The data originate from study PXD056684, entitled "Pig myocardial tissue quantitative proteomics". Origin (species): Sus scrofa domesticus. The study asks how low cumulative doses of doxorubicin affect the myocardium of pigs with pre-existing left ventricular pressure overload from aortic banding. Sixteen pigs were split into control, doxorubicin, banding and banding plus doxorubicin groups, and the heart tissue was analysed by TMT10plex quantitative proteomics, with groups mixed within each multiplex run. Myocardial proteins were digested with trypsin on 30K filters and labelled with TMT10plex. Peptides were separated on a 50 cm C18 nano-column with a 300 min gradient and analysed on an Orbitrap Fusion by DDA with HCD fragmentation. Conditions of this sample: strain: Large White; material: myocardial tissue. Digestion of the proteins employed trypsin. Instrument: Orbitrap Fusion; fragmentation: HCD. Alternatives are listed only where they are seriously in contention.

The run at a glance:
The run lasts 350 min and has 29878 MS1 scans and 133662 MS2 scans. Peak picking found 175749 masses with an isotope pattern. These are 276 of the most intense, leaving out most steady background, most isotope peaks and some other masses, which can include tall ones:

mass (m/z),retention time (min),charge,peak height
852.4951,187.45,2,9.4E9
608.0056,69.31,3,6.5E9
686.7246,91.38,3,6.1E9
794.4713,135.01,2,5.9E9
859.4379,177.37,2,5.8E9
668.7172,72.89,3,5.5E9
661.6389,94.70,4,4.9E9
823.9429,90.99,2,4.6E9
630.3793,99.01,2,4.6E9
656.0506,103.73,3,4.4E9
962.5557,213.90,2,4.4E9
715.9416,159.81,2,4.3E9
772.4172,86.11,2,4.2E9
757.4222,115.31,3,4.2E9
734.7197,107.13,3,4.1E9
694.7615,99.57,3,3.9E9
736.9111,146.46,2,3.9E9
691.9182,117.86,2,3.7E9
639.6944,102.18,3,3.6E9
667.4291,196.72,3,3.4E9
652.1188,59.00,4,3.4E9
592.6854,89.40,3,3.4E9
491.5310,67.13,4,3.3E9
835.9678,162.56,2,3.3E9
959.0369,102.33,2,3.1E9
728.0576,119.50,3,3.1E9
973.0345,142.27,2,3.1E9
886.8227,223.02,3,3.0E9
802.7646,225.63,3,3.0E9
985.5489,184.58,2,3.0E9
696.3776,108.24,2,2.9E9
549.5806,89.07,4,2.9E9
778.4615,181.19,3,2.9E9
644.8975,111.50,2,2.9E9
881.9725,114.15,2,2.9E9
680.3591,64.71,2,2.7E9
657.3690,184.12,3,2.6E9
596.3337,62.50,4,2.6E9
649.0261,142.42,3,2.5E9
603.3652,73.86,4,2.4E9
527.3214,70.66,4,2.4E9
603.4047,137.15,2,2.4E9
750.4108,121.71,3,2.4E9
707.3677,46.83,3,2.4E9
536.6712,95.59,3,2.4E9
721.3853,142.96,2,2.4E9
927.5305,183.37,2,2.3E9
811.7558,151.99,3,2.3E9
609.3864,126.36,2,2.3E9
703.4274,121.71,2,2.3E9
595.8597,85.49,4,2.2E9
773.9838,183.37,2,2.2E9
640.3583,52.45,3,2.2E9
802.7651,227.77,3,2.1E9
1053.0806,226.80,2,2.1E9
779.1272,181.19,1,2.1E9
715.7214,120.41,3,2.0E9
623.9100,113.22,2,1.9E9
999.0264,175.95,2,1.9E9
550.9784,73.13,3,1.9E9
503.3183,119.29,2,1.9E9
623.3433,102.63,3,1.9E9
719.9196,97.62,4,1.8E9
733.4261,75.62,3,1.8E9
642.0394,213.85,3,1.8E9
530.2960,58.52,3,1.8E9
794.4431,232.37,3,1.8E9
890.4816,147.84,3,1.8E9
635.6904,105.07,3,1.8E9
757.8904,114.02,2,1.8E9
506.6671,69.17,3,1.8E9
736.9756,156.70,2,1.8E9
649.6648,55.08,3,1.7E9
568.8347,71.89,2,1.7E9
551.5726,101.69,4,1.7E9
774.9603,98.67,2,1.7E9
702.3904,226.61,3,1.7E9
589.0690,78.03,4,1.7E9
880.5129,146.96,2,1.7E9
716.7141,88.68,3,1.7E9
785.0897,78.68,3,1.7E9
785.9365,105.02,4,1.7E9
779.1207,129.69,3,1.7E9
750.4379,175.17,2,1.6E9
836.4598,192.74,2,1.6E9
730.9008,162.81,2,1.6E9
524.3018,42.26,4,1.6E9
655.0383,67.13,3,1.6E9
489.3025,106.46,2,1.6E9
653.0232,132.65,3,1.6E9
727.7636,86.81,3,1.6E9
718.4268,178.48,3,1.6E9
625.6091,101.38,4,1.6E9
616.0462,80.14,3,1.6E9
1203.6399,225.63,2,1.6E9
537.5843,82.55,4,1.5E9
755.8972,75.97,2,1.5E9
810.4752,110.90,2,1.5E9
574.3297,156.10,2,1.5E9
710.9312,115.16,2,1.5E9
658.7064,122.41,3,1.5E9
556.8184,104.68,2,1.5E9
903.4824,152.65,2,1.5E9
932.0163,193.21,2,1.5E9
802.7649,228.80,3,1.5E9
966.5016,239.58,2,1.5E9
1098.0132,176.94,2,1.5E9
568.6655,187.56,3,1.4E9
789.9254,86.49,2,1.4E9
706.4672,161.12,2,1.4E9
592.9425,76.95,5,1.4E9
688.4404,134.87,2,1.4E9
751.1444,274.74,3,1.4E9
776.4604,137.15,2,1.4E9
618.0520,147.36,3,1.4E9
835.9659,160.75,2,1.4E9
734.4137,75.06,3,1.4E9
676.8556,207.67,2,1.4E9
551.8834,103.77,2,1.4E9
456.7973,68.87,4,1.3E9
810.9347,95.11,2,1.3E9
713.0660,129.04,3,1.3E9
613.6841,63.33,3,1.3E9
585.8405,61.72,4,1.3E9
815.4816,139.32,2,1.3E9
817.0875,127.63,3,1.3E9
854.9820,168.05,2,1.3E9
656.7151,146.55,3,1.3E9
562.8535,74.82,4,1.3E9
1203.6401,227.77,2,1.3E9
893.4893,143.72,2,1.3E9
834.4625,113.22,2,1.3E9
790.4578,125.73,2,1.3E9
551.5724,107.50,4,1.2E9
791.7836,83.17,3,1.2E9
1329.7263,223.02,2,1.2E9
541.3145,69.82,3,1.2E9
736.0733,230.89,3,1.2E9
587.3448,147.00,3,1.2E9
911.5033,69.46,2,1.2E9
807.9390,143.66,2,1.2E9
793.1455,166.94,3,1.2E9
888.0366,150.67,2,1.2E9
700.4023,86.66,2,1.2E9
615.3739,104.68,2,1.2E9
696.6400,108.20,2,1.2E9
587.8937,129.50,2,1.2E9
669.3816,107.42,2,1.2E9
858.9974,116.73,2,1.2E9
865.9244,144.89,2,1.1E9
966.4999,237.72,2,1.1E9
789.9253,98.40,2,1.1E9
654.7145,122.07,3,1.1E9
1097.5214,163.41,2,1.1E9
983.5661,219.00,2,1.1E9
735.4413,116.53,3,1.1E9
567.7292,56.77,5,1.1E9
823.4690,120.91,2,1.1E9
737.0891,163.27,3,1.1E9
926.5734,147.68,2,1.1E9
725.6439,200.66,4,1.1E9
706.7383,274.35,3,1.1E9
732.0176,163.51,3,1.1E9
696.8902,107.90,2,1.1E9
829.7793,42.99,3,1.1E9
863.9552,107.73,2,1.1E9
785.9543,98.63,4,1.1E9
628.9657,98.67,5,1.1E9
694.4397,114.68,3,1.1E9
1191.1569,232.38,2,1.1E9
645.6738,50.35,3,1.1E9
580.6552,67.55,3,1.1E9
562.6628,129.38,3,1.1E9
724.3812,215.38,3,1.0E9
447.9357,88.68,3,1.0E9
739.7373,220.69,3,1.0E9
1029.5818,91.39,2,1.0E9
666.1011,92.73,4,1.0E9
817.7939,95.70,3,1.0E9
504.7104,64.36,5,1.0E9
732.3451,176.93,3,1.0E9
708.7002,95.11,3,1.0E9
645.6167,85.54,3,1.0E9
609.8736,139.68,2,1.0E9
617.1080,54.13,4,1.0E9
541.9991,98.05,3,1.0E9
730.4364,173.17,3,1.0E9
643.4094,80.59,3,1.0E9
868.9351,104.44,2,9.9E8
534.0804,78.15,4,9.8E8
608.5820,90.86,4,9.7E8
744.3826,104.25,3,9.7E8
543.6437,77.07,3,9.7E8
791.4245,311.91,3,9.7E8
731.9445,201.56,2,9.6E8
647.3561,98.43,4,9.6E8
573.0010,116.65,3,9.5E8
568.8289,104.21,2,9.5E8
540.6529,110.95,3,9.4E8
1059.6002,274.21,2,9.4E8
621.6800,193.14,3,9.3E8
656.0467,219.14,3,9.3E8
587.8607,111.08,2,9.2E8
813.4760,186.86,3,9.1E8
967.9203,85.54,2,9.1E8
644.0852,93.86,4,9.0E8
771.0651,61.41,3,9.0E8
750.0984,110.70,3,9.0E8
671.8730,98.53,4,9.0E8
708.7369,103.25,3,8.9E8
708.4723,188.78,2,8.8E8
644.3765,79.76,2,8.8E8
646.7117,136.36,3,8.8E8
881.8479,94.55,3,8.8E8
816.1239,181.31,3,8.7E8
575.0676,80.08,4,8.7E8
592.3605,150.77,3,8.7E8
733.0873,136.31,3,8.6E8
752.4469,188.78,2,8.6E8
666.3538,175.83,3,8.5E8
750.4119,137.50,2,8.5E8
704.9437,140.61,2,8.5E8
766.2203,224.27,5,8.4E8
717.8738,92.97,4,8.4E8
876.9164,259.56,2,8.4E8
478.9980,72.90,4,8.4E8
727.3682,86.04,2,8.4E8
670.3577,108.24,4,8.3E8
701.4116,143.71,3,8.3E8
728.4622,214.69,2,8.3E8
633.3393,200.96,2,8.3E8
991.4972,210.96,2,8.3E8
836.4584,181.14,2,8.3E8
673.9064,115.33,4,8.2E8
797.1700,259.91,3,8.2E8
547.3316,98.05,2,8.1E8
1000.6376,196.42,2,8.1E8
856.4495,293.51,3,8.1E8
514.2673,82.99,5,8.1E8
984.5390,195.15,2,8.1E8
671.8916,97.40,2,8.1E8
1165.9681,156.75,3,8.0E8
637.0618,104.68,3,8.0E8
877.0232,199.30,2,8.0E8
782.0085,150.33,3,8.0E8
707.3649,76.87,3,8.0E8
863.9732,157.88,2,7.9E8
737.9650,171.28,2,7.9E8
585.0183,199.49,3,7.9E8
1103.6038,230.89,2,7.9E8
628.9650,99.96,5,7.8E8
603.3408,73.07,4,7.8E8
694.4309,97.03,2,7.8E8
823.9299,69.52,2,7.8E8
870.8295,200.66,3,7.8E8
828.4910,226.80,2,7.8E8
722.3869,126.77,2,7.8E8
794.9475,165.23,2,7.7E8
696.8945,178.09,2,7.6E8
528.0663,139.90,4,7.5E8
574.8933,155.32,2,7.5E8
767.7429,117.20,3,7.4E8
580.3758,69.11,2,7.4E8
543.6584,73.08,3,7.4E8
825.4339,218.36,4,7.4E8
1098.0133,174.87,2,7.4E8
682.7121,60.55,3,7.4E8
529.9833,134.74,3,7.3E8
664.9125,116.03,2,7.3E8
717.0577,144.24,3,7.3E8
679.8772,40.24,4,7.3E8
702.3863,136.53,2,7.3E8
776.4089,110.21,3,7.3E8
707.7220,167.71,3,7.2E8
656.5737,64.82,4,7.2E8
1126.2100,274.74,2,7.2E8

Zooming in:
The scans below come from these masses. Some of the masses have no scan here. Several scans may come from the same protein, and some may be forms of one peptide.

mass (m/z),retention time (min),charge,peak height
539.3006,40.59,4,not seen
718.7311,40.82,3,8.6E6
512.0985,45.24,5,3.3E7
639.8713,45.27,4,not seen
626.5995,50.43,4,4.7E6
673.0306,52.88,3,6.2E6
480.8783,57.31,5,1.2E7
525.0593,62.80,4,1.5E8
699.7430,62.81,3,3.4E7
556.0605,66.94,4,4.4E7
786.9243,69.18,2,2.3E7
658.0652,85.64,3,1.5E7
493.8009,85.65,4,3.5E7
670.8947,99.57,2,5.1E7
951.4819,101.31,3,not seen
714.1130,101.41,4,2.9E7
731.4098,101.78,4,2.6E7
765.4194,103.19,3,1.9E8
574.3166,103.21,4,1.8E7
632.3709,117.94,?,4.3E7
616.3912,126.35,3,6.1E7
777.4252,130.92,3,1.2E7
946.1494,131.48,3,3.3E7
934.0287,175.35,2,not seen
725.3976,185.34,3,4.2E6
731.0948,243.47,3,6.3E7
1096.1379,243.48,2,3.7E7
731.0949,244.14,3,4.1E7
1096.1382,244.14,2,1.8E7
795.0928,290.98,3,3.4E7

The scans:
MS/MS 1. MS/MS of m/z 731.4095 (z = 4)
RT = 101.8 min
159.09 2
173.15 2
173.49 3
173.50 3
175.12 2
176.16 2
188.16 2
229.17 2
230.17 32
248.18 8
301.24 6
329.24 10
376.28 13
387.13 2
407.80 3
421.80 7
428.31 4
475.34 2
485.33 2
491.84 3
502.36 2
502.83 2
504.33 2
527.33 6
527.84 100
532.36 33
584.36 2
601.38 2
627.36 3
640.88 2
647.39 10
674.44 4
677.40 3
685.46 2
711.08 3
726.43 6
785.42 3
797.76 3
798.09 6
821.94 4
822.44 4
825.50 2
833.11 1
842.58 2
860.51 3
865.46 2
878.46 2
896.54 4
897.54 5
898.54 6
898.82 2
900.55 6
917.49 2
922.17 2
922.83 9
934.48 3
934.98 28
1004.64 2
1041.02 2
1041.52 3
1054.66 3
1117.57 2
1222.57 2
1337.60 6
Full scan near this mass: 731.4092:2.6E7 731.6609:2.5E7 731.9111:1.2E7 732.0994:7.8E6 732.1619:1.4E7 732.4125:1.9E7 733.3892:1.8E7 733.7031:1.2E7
Ion assignments:
ion	m/z
y1	376.28
y2	475.34
y3	532.36
y4	647.39
y5	1004.64
y5++	502.83
y6++	584.36
y7++	677.40
y9++	821.94
y11++	934.98
y13++	1041.02
y16+++	865.46
b1	329.24
b2	428.31
b3	485.33
b4	842.58
b4++	421.80
b6	1054.66
b6++	527.84
b8++	640.88
b10++	785.42
b11++	878.46
b14+++	797.76
a1	301.24
internal-PEC(+57.02)	387.13
internal-GK(+229.16)PD	627.36
internal-WYK(+229.16)N(+0.98)	822.44
immonium W	159.09
intact tag	230.17
b14+++ iso1	798.09
y13++ iso1	1041.52
Sequence: (+229.16)-VVGK(+229.16)PDPEC(+57.02)EWYK(+229.16)N(+0.98)GVK(+229.16)
Assignment confidence: 0.99
Competing matches: none

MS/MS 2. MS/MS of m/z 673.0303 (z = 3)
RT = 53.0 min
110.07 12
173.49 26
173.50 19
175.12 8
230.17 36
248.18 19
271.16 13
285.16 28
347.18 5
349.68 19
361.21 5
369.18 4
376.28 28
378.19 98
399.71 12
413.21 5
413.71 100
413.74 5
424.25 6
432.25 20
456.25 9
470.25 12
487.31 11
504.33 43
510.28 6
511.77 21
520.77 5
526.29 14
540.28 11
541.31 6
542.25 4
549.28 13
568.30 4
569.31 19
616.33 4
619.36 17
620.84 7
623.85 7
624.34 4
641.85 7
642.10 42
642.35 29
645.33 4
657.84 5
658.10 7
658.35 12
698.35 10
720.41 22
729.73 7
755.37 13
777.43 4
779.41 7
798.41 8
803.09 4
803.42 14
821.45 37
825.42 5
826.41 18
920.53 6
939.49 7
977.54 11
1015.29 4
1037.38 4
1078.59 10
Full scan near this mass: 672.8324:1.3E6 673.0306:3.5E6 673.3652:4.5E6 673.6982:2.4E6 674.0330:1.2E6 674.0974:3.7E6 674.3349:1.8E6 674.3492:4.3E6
Ion assignments:
ion	m/z
y1	376.28
y2	504.33
y3	619.36
y4	720.41
y5	821.45
y6	920.53
y7	977.54
y8	1078.59
b1	361.21
b2	432.25
b3	569.31
b3++	285.16
b4	698.35
b4++	349.68
b5	755.37
b5++	378.19
b6	826.41
b6++	413.71
b7	939.49
b7++	470.25
b8++	520.77
b9++	549.28
y2-NH3	487.31
b5-H2O++	369.18
b8-H2O++	511.77
b9-H2O++	540.28
a3	541.31
a6	798.41
immonium H	110.07
intact tag	230.17
Sequence: (+229.16)-MAHEGALTGVTTDQK(+229.16)
Assignment confidence: 0.99
Competing matches: none

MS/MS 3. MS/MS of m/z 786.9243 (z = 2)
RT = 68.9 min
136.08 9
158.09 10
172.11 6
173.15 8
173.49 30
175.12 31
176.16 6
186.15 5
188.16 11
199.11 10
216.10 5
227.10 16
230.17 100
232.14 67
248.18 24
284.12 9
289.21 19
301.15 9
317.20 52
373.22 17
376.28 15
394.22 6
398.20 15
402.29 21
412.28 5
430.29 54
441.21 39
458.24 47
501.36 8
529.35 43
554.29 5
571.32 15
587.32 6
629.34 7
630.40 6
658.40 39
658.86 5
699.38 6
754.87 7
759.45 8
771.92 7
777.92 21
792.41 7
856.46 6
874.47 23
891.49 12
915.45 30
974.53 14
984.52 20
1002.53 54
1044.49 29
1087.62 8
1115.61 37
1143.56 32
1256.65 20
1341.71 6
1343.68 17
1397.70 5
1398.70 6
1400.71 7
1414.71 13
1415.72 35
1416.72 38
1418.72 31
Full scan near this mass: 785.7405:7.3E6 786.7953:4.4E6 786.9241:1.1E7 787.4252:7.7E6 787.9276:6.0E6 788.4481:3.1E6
Ion assignments:
ion	m/z
y1	175.12
y2	232.14
y4	458.24
y5	571.32
y6	699.38
y8	915.45
y9	1044.49
y10	1143.56
y11	1256.65
b1	317.20
b2	430.29
b3	529.35
b4	658.40
b6	874.47
b7	1002.53
b8	1115.61
b10	1341.71
y1-NH3	158.09
y4-NH3	441.21
y5-NH3	554.29
b2-H2O	412.28
b6-H2O	856.46
b7-H2O	984.52
a1	289.21
a2	402.29
a3	501.36
a4	630.40
a7	974.53
a8	1087.62
p-H2O++	777.92
internal-PE-CO	199.11
internal-SQ	216.10
internal-PE	227.10
internal-PEG	284.12
intact tag	230.17
Sequence: (+229.16)-SLVEESQLPEGR
Assignment confidence: 0.99
Competing matches: none

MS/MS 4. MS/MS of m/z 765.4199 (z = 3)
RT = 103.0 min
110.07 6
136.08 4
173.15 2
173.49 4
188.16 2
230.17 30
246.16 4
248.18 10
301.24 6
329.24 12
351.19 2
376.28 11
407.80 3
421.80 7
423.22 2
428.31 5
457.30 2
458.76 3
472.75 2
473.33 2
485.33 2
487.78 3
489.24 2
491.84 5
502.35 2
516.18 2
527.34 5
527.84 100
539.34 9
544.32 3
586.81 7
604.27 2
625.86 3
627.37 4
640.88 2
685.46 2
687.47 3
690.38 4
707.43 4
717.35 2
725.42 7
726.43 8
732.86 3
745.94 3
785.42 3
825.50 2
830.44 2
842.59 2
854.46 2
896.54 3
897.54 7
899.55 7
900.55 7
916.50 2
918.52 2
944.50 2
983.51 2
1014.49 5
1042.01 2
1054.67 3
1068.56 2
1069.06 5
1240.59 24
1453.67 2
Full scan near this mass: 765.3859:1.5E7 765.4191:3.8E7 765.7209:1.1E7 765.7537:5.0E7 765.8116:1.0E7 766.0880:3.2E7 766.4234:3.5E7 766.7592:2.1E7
Compared with scan 1, this peptide measures about 628.37 Da lighter. Shared peaks include scan 1's b3, b4, b4++, b6, b6++, b8++, b10++ and y1.
Ion assignments:
ion	m/z
y1	376.28
y2	539.34
y3	725.42
y4	854.46
y5	1014.49
y7	1240.59
y12++	983.51
b1	329.24
b2	428.31
b3	485.33
b4	842.59
b4++	421.80
b6	1054.67
b6++	527.84
b8++	640.88
b10++	785.42
a1	301.24
internal-PEC(+57.02)E	516.18
internal-GK(+229.16)PD	627.37
immonium Y	136.08
intact tag	230.17
Sequence: (+229.16)-VVGK(+229.16)PDPEC(+57.02)EWYK(+229.16)
Assignment confidence: 0.99
Competing matches: none
Likely co-fragmented peptide: (+229.16)-RAEDGSVIDYELIDQDAR [z=3] - y2 246.16, y4 489.24, y5 604.27, y6 717.35, y7 830.44, b7 944.50

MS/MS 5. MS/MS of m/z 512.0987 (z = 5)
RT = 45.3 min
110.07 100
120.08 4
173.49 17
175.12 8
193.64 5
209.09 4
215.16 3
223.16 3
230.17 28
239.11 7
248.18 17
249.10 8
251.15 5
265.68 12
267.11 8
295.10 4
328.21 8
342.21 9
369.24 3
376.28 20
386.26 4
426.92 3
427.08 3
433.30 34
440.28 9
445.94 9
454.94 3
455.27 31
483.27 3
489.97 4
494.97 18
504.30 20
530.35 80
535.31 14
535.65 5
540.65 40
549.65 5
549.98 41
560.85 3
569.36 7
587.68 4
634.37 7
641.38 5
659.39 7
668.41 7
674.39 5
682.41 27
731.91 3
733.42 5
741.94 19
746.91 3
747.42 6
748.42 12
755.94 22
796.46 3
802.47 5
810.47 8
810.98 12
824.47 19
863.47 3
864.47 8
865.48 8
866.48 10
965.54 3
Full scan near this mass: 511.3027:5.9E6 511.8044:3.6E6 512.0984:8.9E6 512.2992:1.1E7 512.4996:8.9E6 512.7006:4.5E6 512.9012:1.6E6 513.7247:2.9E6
Ion assignments:
ion	m/z
y1	376.28
y2	433.30
y3	530.35
y3++	265.68
y4	659.39
y5	796.46
y6++	455.27
b1++	193.64
b4++	342.21
b6++	569.36
b8++	682.41
b9++	755.94
b9+++	504.30
b10++	824.47
b10+++	549.98
b11+++	587.68
y4-H2O	641.38
b2-NH3	440.28
b6-NH3++	560.85
b9-NH3++	747.42
internal-HI-CO	223.16
internal-HE-CO	239.11
internal-HE-H2O	249.10
internal-HI	251.15
internal-HE	267.11
internal-PK(+229.16)PEFH	965.54
immonium H	110.07
immonium F	120.08
intact tag	230.17
Sequence: (+229.16)-RAPEPK(+229.16)PEFHIHEPGK(+229.16)
Assignment confidence: 0.99
Competing matches: none

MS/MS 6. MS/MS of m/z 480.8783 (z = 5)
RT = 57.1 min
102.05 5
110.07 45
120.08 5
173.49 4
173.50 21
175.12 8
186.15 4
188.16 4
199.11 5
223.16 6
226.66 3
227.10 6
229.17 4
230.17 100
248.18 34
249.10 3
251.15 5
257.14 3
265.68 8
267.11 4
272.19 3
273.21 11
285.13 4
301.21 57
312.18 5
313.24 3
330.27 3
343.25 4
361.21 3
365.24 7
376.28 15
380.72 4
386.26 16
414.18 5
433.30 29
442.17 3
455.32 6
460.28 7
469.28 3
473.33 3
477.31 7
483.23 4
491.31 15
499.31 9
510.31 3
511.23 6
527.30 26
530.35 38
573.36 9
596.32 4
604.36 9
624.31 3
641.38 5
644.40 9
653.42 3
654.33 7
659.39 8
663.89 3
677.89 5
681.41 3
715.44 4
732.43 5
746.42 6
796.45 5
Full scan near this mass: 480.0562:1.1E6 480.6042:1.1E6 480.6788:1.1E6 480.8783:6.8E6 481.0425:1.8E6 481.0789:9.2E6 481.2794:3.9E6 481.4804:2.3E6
Relative to scan 5, the neutral mass is about 156.10 Da lighter. Shared peaks include scan 5's y1, y2, y3, y3++, y4 and y5. Moved by the same mass, divided by the ion's charge: scan 5's b6++ to 491.31 (b5++ here), b8++ to 604.36 (b7++ here), b9++ to 677.89 (b8++ here), b10++ to 746.42 (b9++ here).
Ion assignments:
ion	m/z
y1	376.28
y2	433.30
y3	530.35
y3++	265.68
y4	659.39
y5	796.45
b1	301.21
b3	527.30
b5++	491.31
b7++	604.36
b8++	677.89
b9++	746.42
y4-H2O	641.38
a1	273.21
a3	499.31
internal-PE-CO	199.11
internal-HI-CO	223.16
internal-PE	227.10
internal-HE-H2O	249.10
internal-HI	251.15
internal-FH-CO	257.14
internal-HE	267.11
internal-FH	285.13
internal-EFH	414.18
internal-PK(+229.16)	455.32
internal-PEFH	511.23
internal-PEFHI	624.31
internal-PEPK(+229.16)	681.41
immonium E	102.05
immonium H	110.07
immonium F	120.08
intact tag	230.17
Sequence: (+229.16)-APEPK(+229.16)PEFHIHEPGK(+229.16)
Assignment confidence: 0.99
Competing matches: none

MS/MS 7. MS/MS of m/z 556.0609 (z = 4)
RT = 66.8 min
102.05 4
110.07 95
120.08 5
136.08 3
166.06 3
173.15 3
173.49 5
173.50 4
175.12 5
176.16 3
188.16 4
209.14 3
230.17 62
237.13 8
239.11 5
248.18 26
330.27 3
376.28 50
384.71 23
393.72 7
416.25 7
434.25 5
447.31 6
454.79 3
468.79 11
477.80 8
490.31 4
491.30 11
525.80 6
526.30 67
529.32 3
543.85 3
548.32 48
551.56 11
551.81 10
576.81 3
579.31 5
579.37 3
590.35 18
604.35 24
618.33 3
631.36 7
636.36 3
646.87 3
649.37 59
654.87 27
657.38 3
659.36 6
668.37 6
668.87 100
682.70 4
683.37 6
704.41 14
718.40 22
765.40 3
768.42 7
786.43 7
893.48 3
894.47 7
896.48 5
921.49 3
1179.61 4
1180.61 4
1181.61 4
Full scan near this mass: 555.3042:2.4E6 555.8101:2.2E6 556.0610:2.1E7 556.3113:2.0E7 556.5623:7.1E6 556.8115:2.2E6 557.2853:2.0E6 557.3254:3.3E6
Ion assignments:
ion	m/z
y1	376.28
y2	491.30
y3	548.32
y4	649.37
y5	786.43
y5++	393.72
b1	416.25
b2	579.31
b3++	468.79
b4++	526.30
b6++	604.35
b7++	668.87
b8++	718.40
y4-H2O	631.36
y5-H2O	768.42
y5-H2O++	384.71
y6-H2O++	434.25
y9-H2O++	576.81
p-H2O++++	551.56
p-NH3++++	551.81
internal-VH-CO	209.14
internal-VH	237.13
internal-HT	239.11
internal-YK(+229.16)D	636.36
immonium E	102.05
immonium H	110.07
immonium Y	136.08
intact tag	230.17
Sequence: (+229.16)-WYK(+229.16)DGVEVHTGDK(+229.16)
Assignment confidence: 0.99
Competing matches: none

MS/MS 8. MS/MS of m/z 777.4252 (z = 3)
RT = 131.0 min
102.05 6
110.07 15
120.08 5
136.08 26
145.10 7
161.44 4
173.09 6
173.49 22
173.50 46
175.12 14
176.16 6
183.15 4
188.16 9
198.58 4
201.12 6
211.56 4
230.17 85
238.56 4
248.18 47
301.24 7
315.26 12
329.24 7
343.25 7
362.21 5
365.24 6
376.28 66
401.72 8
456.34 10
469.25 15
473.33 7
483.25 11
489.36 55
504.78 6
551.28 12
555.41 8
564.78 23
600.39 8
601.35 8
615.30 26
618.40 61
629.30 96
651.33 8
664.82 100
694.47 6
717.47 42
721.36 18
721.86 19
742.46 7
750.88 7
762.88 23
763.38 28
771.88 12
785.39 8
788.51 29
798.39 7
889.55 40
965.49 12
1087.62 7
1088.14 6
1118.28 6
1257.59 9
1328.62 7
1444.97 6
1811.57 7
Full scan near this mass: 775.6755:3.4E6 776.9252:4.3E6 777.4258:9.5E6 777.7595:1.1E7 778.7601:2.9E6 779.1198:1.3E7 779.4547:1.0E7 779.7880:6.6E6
Ion assignments:
ion	m/z
y1	376.28
y2	489.36
y3	618.40
y4	717.47
y5	788.51
y6	889.55
b5++	401.72
b6	965.49
b6++	483.25
b7++	564.78
b8	1257.59
b8++	629.30
b9	1328.62
b9++	664.82
b10++	721.36
b11++	771.88
y3-H2O	600.39
b5-NH3	785.39
b11-H2O++	762.88
b12-H2O++	798.39
internal-TA-CO	145.10
internal-TA	173.09
immonium E	102.05
immonium Y	136.08
intact tag	230.17
b10++ iso1	721.86
b11-H2O++ iso1	763.38
Sequence: (+229.16)-RTEEGYYEAITAVELK(+229.16)
Assignment confidence: 0.99
Competing matches: none

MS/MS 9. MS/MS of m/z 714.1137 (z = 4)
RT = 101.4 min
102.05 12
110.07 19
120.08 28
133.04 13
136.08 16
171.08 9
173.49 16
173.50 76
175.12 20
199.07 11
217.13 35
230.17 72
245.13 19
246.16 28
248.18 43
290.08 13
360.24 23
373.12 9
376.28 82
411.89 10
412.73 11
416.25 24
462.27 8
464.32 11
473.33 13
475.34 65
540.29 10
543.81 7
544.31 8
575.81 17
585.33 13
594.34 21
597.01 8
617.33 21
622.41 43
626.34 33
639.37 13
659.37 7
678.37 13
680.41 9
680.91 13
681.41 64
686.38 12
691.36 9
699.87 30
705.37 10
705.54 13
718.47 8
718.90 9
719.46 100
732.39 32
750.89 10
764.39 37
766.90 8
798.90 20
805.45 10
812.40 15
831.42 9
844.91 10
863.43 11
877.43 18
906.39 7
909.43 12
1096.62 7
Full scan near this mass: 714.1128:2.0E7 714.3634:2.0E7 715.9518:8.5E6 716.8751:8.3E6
Ion assignments:
ion	m/z
y1	376.28
y2	475.34
y3	622.41
y4	719.46
y4++	360.24
b3++	416.25
b5++	540.29
b6++	575.81
b7++	626.34
b8++	699.87
b9++	764.39
b7-H2O++	617.33
b8-NH3++	691.36
immonium E	102.05
immonium F	120.08
immonium C(cam)	133.04
intact tag	230.17
Sequence: (+229.16)-EK(+229.16)DTM(+15.99)ATFEC(+57.02)ETSEPFVK(+229.16) with an M+1 precursor
Assignment confidence: 0.99
Competing matches: none

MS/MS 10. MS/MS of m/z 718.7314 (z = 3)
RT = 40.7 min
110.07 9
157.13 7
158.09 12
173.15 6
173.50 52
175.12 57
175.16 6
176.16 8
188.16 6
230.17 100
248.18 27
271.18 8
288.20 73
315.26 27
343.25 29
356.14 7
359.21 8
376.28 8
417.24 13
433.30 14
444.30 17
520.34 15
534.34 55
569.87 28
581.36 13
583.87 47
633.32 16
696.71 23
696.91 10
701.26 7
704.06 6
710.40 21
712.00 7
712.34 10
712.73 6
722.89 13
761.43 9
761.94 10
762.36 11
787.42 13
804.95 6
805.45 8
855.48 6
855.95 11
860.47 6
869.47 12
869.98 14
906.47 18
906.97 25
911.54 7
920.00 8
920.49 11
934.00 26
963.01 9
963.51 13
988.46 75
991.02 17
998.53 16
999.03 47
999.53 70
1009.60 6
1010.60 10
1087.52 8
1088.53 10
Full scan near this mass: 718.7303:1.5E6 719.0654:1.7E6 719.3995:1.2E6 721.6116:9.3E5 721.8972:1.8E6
Ion assignments:
ion	m/z
y1	175.12
y2	288.20
y3	417.24
y5	633.32
y6	762.36
y8	988.46
y9	1087.52
y10++	722.89
y11++	787.42
y12++	855.95
y13++	906.47
b1	343.25
b2	444.30
b3	581.36
b4	710.40
b5++	534.34
b6++	583.87
b8++	696.91
b9++	761.43
b10++	804.95
b11++	869.47
b12++	934.00
y1-NH3	158.09
y2-NH3	271.18
b11-H2O++	860.47
a1	315.26
p-H2O+++	712.73
internal-PEE	356.14
internal-PEESEE	701.26
immonium H	110.07
intact tag	230.17
b9++ iso1	761.94
b10++ iso1	805.45
b11++ iso1	869.98
y13++ iso1	906.97
y9 iso1	1088.53
Sequence: (+229.16)-ITHEK(+229.16)VPEESEELR
Assignment confidence: 0.99
Competing matches: none

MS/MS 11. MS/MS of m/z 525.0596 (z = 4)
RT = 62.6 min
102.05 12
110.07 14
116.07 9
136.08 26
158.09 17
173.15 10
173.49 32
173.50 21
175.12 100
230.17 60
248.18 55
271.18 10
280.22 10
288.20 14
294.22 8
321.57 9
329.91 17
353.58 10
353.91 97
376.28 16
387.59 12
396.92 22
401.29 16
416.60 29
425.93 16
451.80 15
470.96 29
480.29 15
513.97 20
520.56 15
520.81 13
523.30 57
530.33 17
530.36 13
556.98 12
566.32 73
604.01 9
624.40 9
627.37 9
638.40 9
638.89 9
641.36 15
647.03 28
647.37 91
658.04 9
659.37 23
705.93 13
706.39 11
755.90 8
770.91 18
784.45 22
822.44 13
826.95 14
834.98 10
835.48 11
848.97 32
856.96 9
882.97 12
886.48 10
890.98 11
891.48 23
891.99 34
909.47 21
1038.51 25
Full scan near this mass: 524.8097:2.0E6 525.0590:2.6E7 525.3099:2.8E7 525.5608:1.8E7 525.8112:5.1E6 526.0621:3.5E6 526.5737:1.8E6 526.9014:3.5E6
Ion assignments:
ion	m/z
y1	175.12
y2	288.20
y3	401.29
y4	530.33
y5	659.37
y6	822.44
y7	909.47
y8	1038.51
y10++	755.90
b1++	294.22
b3++	530.36
b3+++	353.91
b4+++	396.92
b5++	638.40
b5+++	425.93
b6+++	480.29
b7++	784.45
b7+++	523.30
b8++	848.97
b8+++	566.32
b9+++	604.01
y1-NH3	158.09
y2-NH3	271.18
y5-H2O	641.36
p-H2O++++	520.56
p-NH3++++	520.81
immonium E	102.05
immonium Y	136.08
intact tag	230.17
Sequence: (+229.16)-K(+229.16)K(+229.16)DESYEELLR
Assignment confidence: 0.99
Competing matches: none

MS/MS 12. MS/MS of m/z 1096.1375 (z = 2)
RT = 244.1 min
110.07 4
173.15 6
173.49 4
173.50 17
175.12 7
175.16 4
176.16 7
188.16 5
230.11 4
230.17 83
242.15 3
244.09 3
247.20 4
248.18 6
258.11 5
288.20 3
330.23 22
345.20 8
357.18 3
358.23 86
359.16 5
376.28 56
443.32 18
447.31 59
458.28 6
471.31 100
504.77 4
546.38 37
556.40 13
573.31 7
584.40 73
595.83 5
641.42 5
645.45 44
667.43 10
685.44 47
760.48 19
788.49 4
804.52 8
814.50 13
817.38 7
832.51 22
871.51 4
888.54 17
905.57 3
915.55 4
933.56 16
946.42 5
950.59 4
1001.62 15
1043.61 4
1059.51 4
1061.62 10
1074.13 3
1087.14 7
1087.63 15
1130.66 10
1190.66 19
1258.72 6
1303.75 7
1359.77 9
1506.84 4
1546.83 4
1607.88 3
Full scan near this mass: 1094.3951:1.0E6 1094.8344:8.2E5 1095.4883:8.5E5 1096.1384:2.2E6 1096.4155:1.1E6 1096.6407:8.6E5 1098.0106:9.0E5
Ion assignments:
ion	m/z
y1	376.28
y2	447.31
y3	546.38
y4	645.45
y5	760.48
y6	888.54
y7	1001.62
y8	1130.66
y9	1258.72
y10	1359.77
y11	1506.84
y12	1607.88
b1	358.23
b2	471.31
b3	584.40
b4	685.44
b5	832.51
b6	933.56
b7	1061.62
b8	1190.66
b9	1303.75
b11	1546.83
y6-NH3	871.51
b4-H2O	667.43
b5-H2O	814.50
b6-H2O	915.55
b7-H2O	1043.61
a1	330.23
a2	443.32
a3	556.40
a5	804.52
a6	905.57
p-H2O++	1087.14
p-NH3++	1087.63
internal-TQ	230.11
internal-LQ	242.15
internal-QD	244.09
internal-QE	258.11
internal-LQD	357.18
internal-TQE	359.16
intact tag	230.17
Sequence: (+229.16)-QLITFTQELQDVVAK(+229.16)
Assignment confidence: 0.99
Competing matches: none

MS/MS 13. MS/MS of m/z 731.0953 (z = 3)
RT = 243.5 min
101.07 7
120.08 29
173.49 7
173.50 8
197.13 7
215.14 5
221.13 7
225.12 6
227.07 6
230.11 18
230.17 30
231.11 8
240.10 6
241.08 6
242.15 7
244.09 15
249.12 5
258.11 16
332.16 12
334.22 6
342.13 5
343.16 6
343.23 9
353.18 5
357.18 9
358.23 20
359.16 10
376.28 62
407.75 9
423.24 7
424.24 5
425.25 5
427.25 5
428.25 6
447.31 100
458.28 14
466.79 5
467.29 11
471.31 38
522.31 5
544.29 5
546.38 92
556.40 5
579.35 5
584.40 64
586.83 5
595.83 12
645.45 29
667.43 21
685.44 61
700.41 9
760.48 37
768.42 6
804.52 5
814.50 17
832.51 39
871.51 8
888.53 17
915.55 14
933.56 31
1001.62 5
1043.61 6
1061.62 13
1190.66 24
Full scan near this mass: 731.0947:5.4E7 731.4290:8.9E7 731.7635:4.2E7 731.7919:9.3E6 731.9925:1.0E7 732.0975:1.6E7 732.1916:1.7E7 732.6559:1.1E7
The same neutral mass as scan 12, at another charge. Shared peaks include scan 12's b8, y1, y2, y3, y4, y5, y6 and y7.
Ion assignments:
ion	m/z
y1	376.28
y2	447.31
y3	546.38
y4	645.45
y5	760.48
y6	888.53
y7	1001.62
b1	358.23
b2	471.31
b3	584.40
b4	685.44
b5	832.51
b6	933.56
b7	1061.62
b8	1190.66
y6-NH3	871.51
b4-H2O	667.43
b5-H2O	814.50
b6-H2O	915.55
b7-H2O	1043.61
a3	556.40
a5	804.52
internal-IT-H2O	197.13
internal-IT	215.14
internal-TF-CO	221.13
internal-TQ	230.11
internal-TF-H2O	231.11
internal-QE-H2O	240.10
internal-LQ	242.15
internal-QD	244.09
internal-TF	249.12
internal-QE	258.11
internal-QDV	343.16
internal-LQD	357.18
internal-TQE	359.16
immonium Q	101.07
immonium F	120.08
intact tag	230.17
Sequence: (+229.16)-QLITFTQELQDVVAK(+229.16)
Assignment confidence: 0.99
Competing matches: none

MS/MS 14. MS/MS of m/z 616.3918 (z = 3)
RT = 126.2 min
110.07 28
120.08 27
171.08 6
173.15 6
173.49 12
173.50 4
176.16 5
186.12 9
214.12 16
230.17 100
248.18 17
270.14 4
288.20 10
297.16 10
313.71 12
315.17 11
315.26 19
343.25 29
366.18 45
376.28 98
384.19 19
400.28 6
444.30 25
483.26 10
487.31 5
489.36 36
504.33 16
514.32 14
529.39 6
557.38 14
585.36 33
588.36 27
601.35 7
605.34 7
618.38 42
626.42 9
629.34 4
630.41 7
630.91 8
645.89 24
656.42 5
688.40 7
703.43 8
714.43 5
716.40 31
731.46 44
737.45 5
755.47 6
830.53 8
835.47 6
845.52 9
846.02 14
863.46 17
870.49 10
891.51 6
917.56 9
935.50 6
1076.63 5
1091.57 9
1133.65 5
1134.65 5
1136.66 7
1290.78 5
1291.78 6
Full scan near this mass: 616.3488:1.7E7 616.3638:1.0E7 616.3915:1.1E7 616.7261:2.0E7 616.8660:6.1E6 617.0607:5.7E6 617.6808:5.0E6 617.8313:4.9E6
Ion assignments:
ion	m/z
y1	376.28
y3	588.36
y7	1290.78
y7++	645.89
b1	343.25
b2	444.30
b3	557.38
b7++	630.41
a1	315.26
a3	529.39
internal-PTFK(+229.16)	703.43
immonium F	120.08
intact tag	230.17
b7++ iso1	630.91
y7 iso1	1291.78
Sequence: (+229.16)-ITIPTFK(+229.16)PDK(+229.16)
Assignment confidence: 0.99
Competing matches: none

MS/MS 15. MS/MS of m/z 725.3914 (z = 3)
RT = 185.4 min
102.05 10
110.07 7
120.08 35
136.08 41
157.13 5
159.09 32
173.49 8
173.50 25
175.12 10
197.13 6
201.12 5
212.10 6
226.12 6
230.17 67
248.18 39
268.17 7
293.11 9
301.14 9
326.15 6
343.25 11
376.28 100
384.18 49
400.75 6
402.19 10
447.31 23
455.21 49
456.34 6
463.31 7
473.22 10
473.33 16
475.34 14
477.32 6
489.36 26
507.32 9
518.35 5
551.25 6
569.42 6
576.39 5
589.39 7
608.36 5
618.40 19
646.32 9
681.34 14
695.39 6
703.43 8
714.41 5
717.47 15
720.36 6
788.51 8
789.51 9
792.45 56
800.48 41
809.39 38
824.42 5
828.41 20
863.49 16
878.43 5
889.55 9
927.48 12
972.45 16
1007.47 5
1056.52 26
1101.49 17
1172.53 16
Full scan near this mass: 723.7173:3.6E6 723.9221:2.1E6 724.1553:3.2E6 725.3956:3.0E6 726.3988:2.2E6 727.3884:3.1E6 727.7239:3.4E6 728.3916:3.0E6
Against scan 8, this peptide measures about 156.10 Da lighter. Recurring here: scan 8's y1, y2, y3, y4, y5 and y6. Moved by the same mass: scan 8's b6 to 809.39 (b5 here), b8 to 1101.49 (b7 here), b9 to 1172.53 (b8 here).
Ion assignments:
ion	m/z
y1	376.28
y2	489.36
y3	618.40
y4	717.47
y5	788.51
y6	889.55
b4	646.32
b5	809.39
b6	972.45
b7	1101.49
b8	1172.53
immonium E	102.05
immonium Y	136.08
intact tag	230.17
Sequence: (+229.16)-TEEGYYEAITAVELK(+229.16)
Assignment confidence: 0.99
Competing matches: none

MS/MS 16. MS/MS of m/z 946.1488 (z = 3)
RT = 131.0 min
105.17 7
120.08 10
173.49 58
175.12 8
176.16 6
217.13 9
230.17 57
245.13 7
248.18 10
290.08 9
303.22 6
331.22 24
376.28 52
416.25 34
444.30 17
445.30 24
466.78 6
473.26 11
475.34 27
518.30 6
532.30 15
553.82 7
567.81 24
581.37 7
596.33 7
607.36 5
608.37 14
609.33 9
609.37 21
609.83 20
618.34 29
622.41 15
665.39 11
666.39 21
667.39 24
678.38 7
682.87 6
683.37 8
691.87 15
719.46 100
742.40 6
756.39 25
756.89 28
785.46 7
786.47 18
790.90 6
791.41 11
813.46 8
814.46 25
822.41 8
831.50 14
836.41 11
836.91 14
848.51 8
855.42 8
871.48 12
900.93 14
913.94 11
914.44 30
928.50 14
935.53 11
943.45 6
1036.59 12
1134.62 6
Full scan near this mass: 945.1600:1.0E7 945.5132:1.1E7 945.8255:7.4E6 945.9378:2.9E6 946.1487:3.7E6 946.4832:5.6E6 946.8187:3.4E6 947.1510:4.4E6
Ion assignments:
ion	m/z
y1	376.28
y2	475.34
y3	622.41
y4	719.46
y5	848.51
y6	935.53
y7	1036.59
b3	831.50
b3++	416.25
b4++	466.78
b5++	532.30
b6	1134.62
b6++	567.81
b7++	618.34
b8++	691.87
b9++	756.39
b10++	836.41
b11++	900.93
b7-H2O++	609.33
b8-H2O++	682.87
a1	331.22
internal-PF-CO	217.13
internal-PF	245.13
internal-EC(+57.02)	290.08
immonium F	120.08
intact tag	230.17
b8-H2O++ iso1	683.37
b9++ iso1	756.89
b10++ iso1	836.91
Sequence: (+229.16)-EK(+229.16)DTMATFEC(+57.02)ETSEPFVK(+229.16)
Assignment confidence: 0.99
Competing matches: none

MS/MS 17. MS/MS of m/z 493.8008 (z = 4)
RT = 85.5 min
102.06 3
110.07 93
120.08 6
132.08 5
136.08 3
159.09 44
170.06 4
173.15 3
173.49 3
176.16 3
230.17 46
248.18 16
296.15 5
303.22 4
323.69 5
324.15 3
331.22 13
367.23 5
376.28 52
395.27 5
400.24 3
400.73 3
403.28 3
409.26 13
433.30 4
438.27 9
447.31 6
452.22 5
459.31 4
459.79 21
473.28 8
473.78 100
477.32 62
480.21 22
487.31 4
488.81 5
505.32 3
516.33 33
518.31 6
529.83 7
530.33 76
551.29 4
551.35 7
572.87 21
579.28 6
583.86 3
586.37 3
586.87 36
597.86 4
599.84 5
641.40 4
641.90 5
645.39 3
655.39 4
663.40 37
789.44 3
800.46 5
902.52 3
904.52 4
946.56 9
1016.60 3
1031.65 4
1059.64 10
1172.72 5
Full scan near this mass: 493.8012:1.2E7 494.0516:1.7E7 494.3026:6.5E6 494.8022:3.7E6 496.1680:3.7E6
Ion assignments:
ion	m/z
y1	376.28
y2	477.32
y3	663.40
y4	800.46
y4++	400.73
b1	331.22
b3++	409.26
b4	946.56
b4++	473.78
b5	1059.64
b5++	530.33
b6	1172.72
b6++	586.87
b7++	655.39
y2-H2O	459.31
y3-H2O	645.39
y3-NH3++	323.69
a1	303.22
a5	1031.65
internal-HW-CO	296.15
internal-HW	324.15
internal-K(+229.16)E	487.31
immonium E	102.06
immonium H	110.07
immonium W	159.09
intact tag	230.17
Sequence: (+229.16)-TK(+229.16)EELLHWTK(+229.16)
Assignment confidence: 0.99
Competing matches: none

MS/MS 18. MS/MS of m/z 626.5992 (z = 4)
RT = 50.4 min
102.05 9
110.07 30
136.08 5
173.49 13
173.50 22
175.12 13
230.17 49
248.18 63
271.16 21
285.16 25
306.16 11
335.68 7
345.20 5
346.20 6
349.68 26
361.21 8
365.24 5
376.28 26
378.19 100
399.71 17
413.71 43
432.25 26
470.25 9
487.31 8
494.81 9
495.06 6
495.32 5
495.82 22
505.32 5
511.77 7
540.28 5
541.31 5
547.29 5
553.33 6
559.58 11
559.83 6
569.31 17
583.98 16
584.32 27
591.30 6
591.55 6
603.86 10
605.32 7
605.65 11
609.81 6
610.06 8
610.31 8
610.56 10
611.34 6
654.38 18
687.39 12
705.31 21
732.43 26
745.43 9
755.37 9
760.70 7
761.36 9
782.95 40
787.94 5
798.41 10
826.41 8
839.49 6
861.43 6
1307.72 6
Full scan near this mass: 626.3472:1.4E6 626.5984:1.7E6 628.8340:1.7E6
Relative to scan 2, the neutral mass is about 486.30 Da heavier. Recurring here: scan 2's b3++, b4++, b5, b5++, b6, b6++, b7++ and y1.
Ion assignments:
ion	m/z
y1	376.28
y2	505.32
y4++	495.82
y5++	553.33
y6++	603.86
y7++	654.38
y9++	732.43
y10++	782.95
y11++	839.49
b1	361.21
b2	432.25
b3	569.31
b3++	285.16
b4++	349.68
b5	755.37
b5++	378.19
b6	826.41
b6++	413.71
b7++	470.25
y2-H2O	487.31
b8-H2O++	511.77
b9-H2O++	540.28
a3	541.31
a6	798.41
immonium E	102.05
immonium H	110.07
intact tag	230.17
Sequence: (+229.16)-MAHEGALTGVTTDQK(+229.16)EK(+229.16)
Assignment confidence: 0.99
Competing matches: none

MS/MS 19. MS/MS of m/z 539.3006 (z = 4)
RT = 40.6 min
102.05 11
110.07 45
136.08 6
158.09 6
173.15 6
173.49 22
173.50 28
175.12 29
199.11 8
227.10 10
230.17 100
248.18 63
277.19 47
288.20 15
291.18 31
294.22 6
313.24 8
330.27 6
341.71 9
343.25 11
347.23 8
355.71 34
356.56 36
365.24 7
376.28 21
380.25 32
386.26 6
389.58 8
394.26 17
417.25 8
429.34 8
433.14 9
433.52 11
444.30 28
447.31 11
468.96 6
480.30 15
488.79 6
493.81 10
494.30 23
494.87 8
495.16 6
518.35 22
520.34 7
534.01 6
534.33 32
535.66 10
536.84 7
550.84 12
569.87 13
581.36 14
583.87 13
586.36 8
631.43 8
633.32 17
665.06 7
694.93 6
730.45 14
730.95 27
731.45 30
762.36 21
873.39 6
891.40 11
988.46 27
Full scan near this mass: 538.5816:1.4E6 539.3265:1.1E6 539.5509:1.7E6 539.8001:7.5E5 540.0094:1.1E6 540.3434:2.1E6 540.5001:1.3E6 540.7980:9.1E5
The same neutral mass as scan 10, in a different charge state and at about the same time. Recurring here: that scan's b5++, b6++, y1, y2, y3, y5, y6 and y8.
Ion assignments:
ion	m/z
y1	175.12
y2	288.20
y3	417.25
y5	633.32
y6	762.36
y7	891.40
y8	988.46
b1	343.25
b2	444.30
b3	581.36
b3++	291.18
b4++	355.71
b5++	534.33
b5+++	356.56
b6++	583.87
b6+++	389.58
y1-NH3	158.09
y7-H2O	873.39
immonium E	102.05
immonium H	110.07
intact tag	230.17
Sequence: (+229.16)-ITHEK(+229.16)VPEESEELR
Assignment confidence: 0.99
Competing matches: none

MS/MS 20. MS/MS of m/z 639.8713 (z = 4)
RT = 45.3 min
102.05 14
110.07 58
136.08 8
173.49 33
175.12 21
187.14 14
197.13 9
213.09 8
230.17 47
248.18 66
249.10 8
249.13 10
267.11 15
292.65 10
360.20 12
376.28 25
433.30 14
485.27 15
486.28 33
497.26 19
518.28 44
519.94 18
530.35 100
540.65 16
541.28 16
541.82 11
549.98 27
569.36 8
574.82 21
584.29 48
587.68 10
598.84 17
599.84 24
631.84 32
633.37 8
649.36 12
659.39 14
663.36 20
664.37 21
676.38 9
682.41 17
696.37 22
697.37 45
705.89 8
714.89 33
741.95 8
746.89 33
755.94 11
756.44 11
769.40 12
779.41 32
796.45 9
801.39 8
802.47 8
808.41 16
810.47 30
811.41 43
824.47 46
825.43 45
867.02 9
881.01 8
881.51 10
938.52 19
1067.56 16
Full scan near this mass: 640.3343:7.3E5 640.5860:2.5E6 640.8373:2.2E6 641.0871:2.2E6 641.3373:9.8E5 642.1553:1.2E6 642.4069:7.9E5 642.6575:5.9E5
The same neutral mass as scan 5, in a different charge state and at about the same time. Shared peaks include scan 5's b10++, b10+++, b11+++, y1, y2, y3, y4 and y5.
Ion assignments:
ion	m/z
y1	376.28
y2	433.30
y3	530.35
y4	659.39
y5	796.45
b6++	569.36
b8++	682.41
b9++	755.94
b10++	824.47
b10+++	549.98
b11++	881.01
b11+++	587.68
b12+++	633.37
b13+++	676.38
immonium E	102.05
immonium H	110.07
intact tag	230.17
b9++ iso1	756.44
b11++ iso1	881.51
Sequence: (+229.16)-RAPEPK(+229.16)PEFHIHEPGK(+229.16)
Assignment confidence: 0.99
Competing matches: none

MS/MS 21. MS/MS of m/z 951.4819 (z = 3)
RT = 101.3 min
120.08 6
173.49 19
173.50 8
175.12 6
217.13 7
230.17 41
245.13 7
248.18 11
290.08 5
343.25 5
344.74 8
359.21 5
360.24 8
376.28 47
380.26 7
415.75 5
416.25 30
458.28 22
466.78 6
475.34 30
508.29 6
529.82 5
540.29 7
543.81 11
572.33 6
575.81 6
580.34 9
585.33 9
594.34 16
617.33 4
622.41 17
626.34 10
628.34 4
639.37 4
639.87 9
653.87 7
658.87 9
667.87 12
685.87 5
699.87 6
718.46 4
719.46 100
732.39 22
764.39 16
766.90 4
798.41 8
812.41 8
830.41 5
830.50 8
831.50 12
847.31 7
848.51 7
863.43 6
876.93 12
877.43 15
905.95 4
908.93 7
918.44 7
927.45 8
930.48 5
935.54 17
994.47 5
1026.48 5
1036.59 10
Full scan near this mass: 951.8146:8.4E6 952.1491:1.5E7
Relative to scan 16, the neutral mass is about 16.00 Da heavier. Recurring here: scan 16's b4++, y1, y2, y3, y4, y5, y6 and y7. Moved by the same mass, divided by the ion's charge: scan 16's b5++ to 540.29, b6++ to 575.81, b7++ to 626.34, b8++ to 699.87, b9++ to 764.39.
Ion assignments:
ion	m/z
y1	376.28
y2	475.34
y3	622.41
y4	719.46
y4++	360.24
y5	848.51
y6	935.54
y7	1036.59
b1	359.21
b3	831.50
b3++	416.25
b4++	466.78
b5++	540.29
b6++	575.81
b7++	626.34
b8++	699.87
b9++	764.39
b11++	908.93
y5-H2O	830.50
y5-H2O++	415.75
b7-H2O++	617.33
internal-PF-CO	217.13
internal-PF	245.13
internal-EC(+57.02)	290.08
immonium F	120.08
intact tag	230.17
Sequence: (+229.16)-EK(+229.16)DTM(+15.99)ATFEC(+57.02)ETSEPFVK(+229.16)
Assignment confidence: 0.99
Competing matches: none

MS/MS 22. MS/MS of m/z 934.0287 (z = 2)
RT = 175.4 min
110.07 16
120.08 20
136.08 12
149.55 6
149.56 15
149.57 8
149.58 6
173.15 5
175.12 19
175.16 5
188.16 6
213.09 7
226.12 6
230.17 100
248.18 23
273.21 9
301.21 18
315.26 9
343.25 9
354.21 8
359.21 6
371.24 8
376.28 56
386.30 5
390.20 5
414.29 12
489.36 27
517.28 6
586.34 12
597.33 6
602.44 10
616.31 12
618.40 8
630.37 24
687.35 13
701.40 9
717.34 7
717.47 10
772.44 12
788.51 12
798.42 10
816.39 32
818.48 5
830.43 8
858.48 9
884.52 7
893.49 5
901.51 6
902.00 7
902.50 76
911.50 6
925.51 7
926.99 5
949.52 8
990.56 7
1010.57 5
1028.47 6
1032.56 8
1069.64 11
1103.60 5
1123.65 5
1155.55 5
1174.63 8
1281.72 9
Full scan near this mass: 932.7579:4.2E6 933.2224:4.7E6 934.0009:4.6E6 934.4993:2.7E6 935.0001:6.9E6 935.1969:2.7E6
Ion assignments:
ion	m/z
y1	175.12
y3	371.24
y5	597.33
y9	1069.64
y11	1281.72
b2	586.34
b4	798.42
b5	911.50
b6	1010.57
b7	1123.65
y3-NH3	354.21
b5-H2O	893.49
p-NH3++	925.51
immonium F	120.08
intact tag	230.17
Sequence: (+229.16)-QK(+100.02)PDIVLFPEPVR
Assignment confidence: 0.90
Competing matches: none

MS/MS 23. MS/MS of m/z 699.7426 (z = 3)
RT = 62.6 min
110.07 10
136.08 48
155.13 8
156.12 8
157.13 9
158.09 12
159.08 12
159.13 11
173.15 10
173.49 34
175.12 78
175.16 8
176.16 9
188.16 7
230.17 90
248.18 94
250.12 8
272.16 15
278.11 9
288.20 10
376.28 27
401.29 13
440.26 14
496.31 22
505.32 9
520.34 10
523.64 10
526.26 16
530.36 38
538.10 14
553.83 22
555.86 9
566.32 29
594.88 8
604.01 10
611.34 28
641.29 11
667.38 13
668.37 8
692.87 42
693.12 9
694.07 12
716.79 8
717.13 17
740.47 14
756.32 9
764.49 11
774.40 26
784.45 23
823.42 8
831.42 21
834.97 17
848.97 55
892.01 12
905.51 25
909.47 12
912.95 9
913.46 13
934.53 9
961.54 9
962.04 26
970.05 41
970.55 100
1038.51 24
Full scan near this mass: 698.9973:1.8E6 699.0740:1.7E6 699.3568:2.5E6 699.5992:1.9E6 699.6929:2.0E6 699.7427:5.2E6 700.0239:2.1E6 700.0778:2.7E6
The same neutral mass as scan 11, at another charge and at about the same time. The peaks in common include scan 11's b3++, b7++, b8++, y1, y2, y3, y7 and y8.
Ion assignments:
ion	m/z
y1	175.12
y2	288.20
y3	401.29
y7	909.47
y8	1038.51
b3++	530.36
b4++	594.88
b7++	784.45
b8++	848.97
b9++	905.51
y1-NH3	158.09
p-NH3+++	694.07
immonium Y	136.08
intact tag	230.17
Sequence: (+229.16)-K(+229.16)K(+229.16)DESYEELLR
Assignment confidence: 0.99
Competing matches: none

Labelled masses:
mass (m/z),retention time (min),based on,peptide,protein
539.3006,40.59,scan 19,(+229.16)-ITHEK(+229.16)VPEESEELR,Titin (A0A8D1CN76)
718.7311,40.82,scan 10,(+229.16)-ITHEK(+229.16)VPEESEELR,Titin (A0A8D1CN76)
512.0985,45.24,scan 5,(+229.16)-RAPEPK(+229.16)PEFHIHEPGK(+229.16),Titin (A0A8D1CN76)
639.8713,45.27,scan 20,(+229.16)-RAPEPK(+229.16)PEFHIHEPGK(+229.16),Titin (A0A8D1CN76)
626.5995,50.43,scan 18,(+229.16)-MAHEGALTGVTTDQK(+229.16)EK(+229.16),Titin (A0A8D1CN76)
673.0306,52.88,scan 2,(+229.16)-MAHEGALTGVTTDQK(+229.16),Titin (A0A8D1CN76)
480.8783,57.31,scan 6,(+229.16)-APEPK(+229.16)PEFHIHEPGK(+229.16),Titin (A0A8D1CN76)
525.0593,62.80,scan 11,(+229.16)-K(+229.16)K(+229.16)DESYEELLR,Titin (A0A8D1CN76)
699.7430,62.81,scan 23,(+229.16)-K(+229.16)K(+229.16)DESYEELLR,Titin (A0A8D1CN76)
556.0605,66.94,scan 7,(+229.16)-WYK(+229.16)DGVEVHTGDK(+229.16),Titin (A0A8D1CN76)
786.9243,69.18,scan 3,(+229.16)-SLVEESQLPEGR,Titin (A0A8D1CN76)
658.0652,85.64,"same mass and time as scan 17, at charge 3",(+229.16)-TK(+229.16)EELLHWTK(+229.16),Titin (A0A8D1CN76)
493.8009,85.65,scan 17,(+229.16)-TK(+229.16)EELLHWTK(+229.16),Titin (A0A8D1CN76)
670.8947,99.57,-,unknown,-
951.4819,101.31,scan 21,(+229.16)-EK(+229.16)DTM(+15.99)ATFEC(+57.02)ETSEPFVK(+229.16),Titin (A0A8D1CN76)
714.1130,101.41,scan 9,(+229.16)-EK(+229.16)DTM(+15.99)ATFEC(+57.02)ETSEPFVK(+229.16) with an M+1 precursor,Titin (A0A8D1CN76)
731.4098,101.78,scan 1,(+229.16)-VVGK(+229.16)PDPEC(+57.02)EWYK(+229.16)N(+0.98)GVK(+229.16),Titin (A0A8D1CN76)
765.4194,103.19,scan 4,(+229.16)-VVGK(+229.16)PDPEC(+57.02)EWYK(+229.16),Titin (A0A8D1CN76)
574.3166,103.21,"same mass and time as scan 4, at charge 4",(+229.16)-VVGK(+229.16)PDPEC(+57.02)EWYK(+229.16),Titin (A0A8D1CN76)
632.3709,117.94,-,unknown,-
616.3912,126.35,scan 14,(+229.16)-ITIPTFK(+229.16)PDK(+229.16),Titin (A0A8D1CN76)
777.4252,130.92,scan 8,(+229.16)-RTEEGYYEAITAVELK(+229.16),Titin (A0A8D1CN76)
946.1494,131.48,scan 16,(+229.16)-EK(+229.16)DTMATFEC(+57.02)ETSEPFVK(+229.16),Titin (A0A8D1CN76)
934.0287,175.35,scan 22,(+229.16)-QK(+100.02)PDIVLFPEPVR,Titin (A0A8D1CN76)
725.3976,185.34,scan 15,(+229.16)-TEEGYYEAITAVELK(+229.16),Titin (A0A8D1CN76)
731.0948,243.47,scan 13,(+229.16)-QLITFTQELQDVVAK(+229.16),Titin (A0A8D1CN76)
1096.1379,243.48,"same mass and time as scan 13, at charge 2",(+229.16)-QLITFTQELQDVVAK(+229.16),Titin (A0A8D1CN76)
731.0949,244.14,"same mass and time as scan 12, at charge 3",(+229.16)-QLITFTQELQDVVAK(+229.16),Titin (A0A8D1CN76)
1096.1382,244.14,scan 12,(+229.16)-QLITFTQELQDVVAK(+229.16),Titin (A0A8D1CN76)
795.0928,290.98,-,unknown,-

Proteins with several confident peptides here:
- Scans 1, 2, 3, 4, 5, 6, 7, 8, 9, 10, 11, 12, 13, 14, 15, 16, 17, 18, 19, 20, 21, 22 and 23: 17 peptides of Titin (A0A8D1CN76). These scans cover residues 1738-1749, 1761-1790, 1880-1895, 1924-1937, 1943-1958, 1961-1971, 1973-1982, 1998-2007, 2040-2056, 2111-2143 and 2146-2158 of its 27023 residues.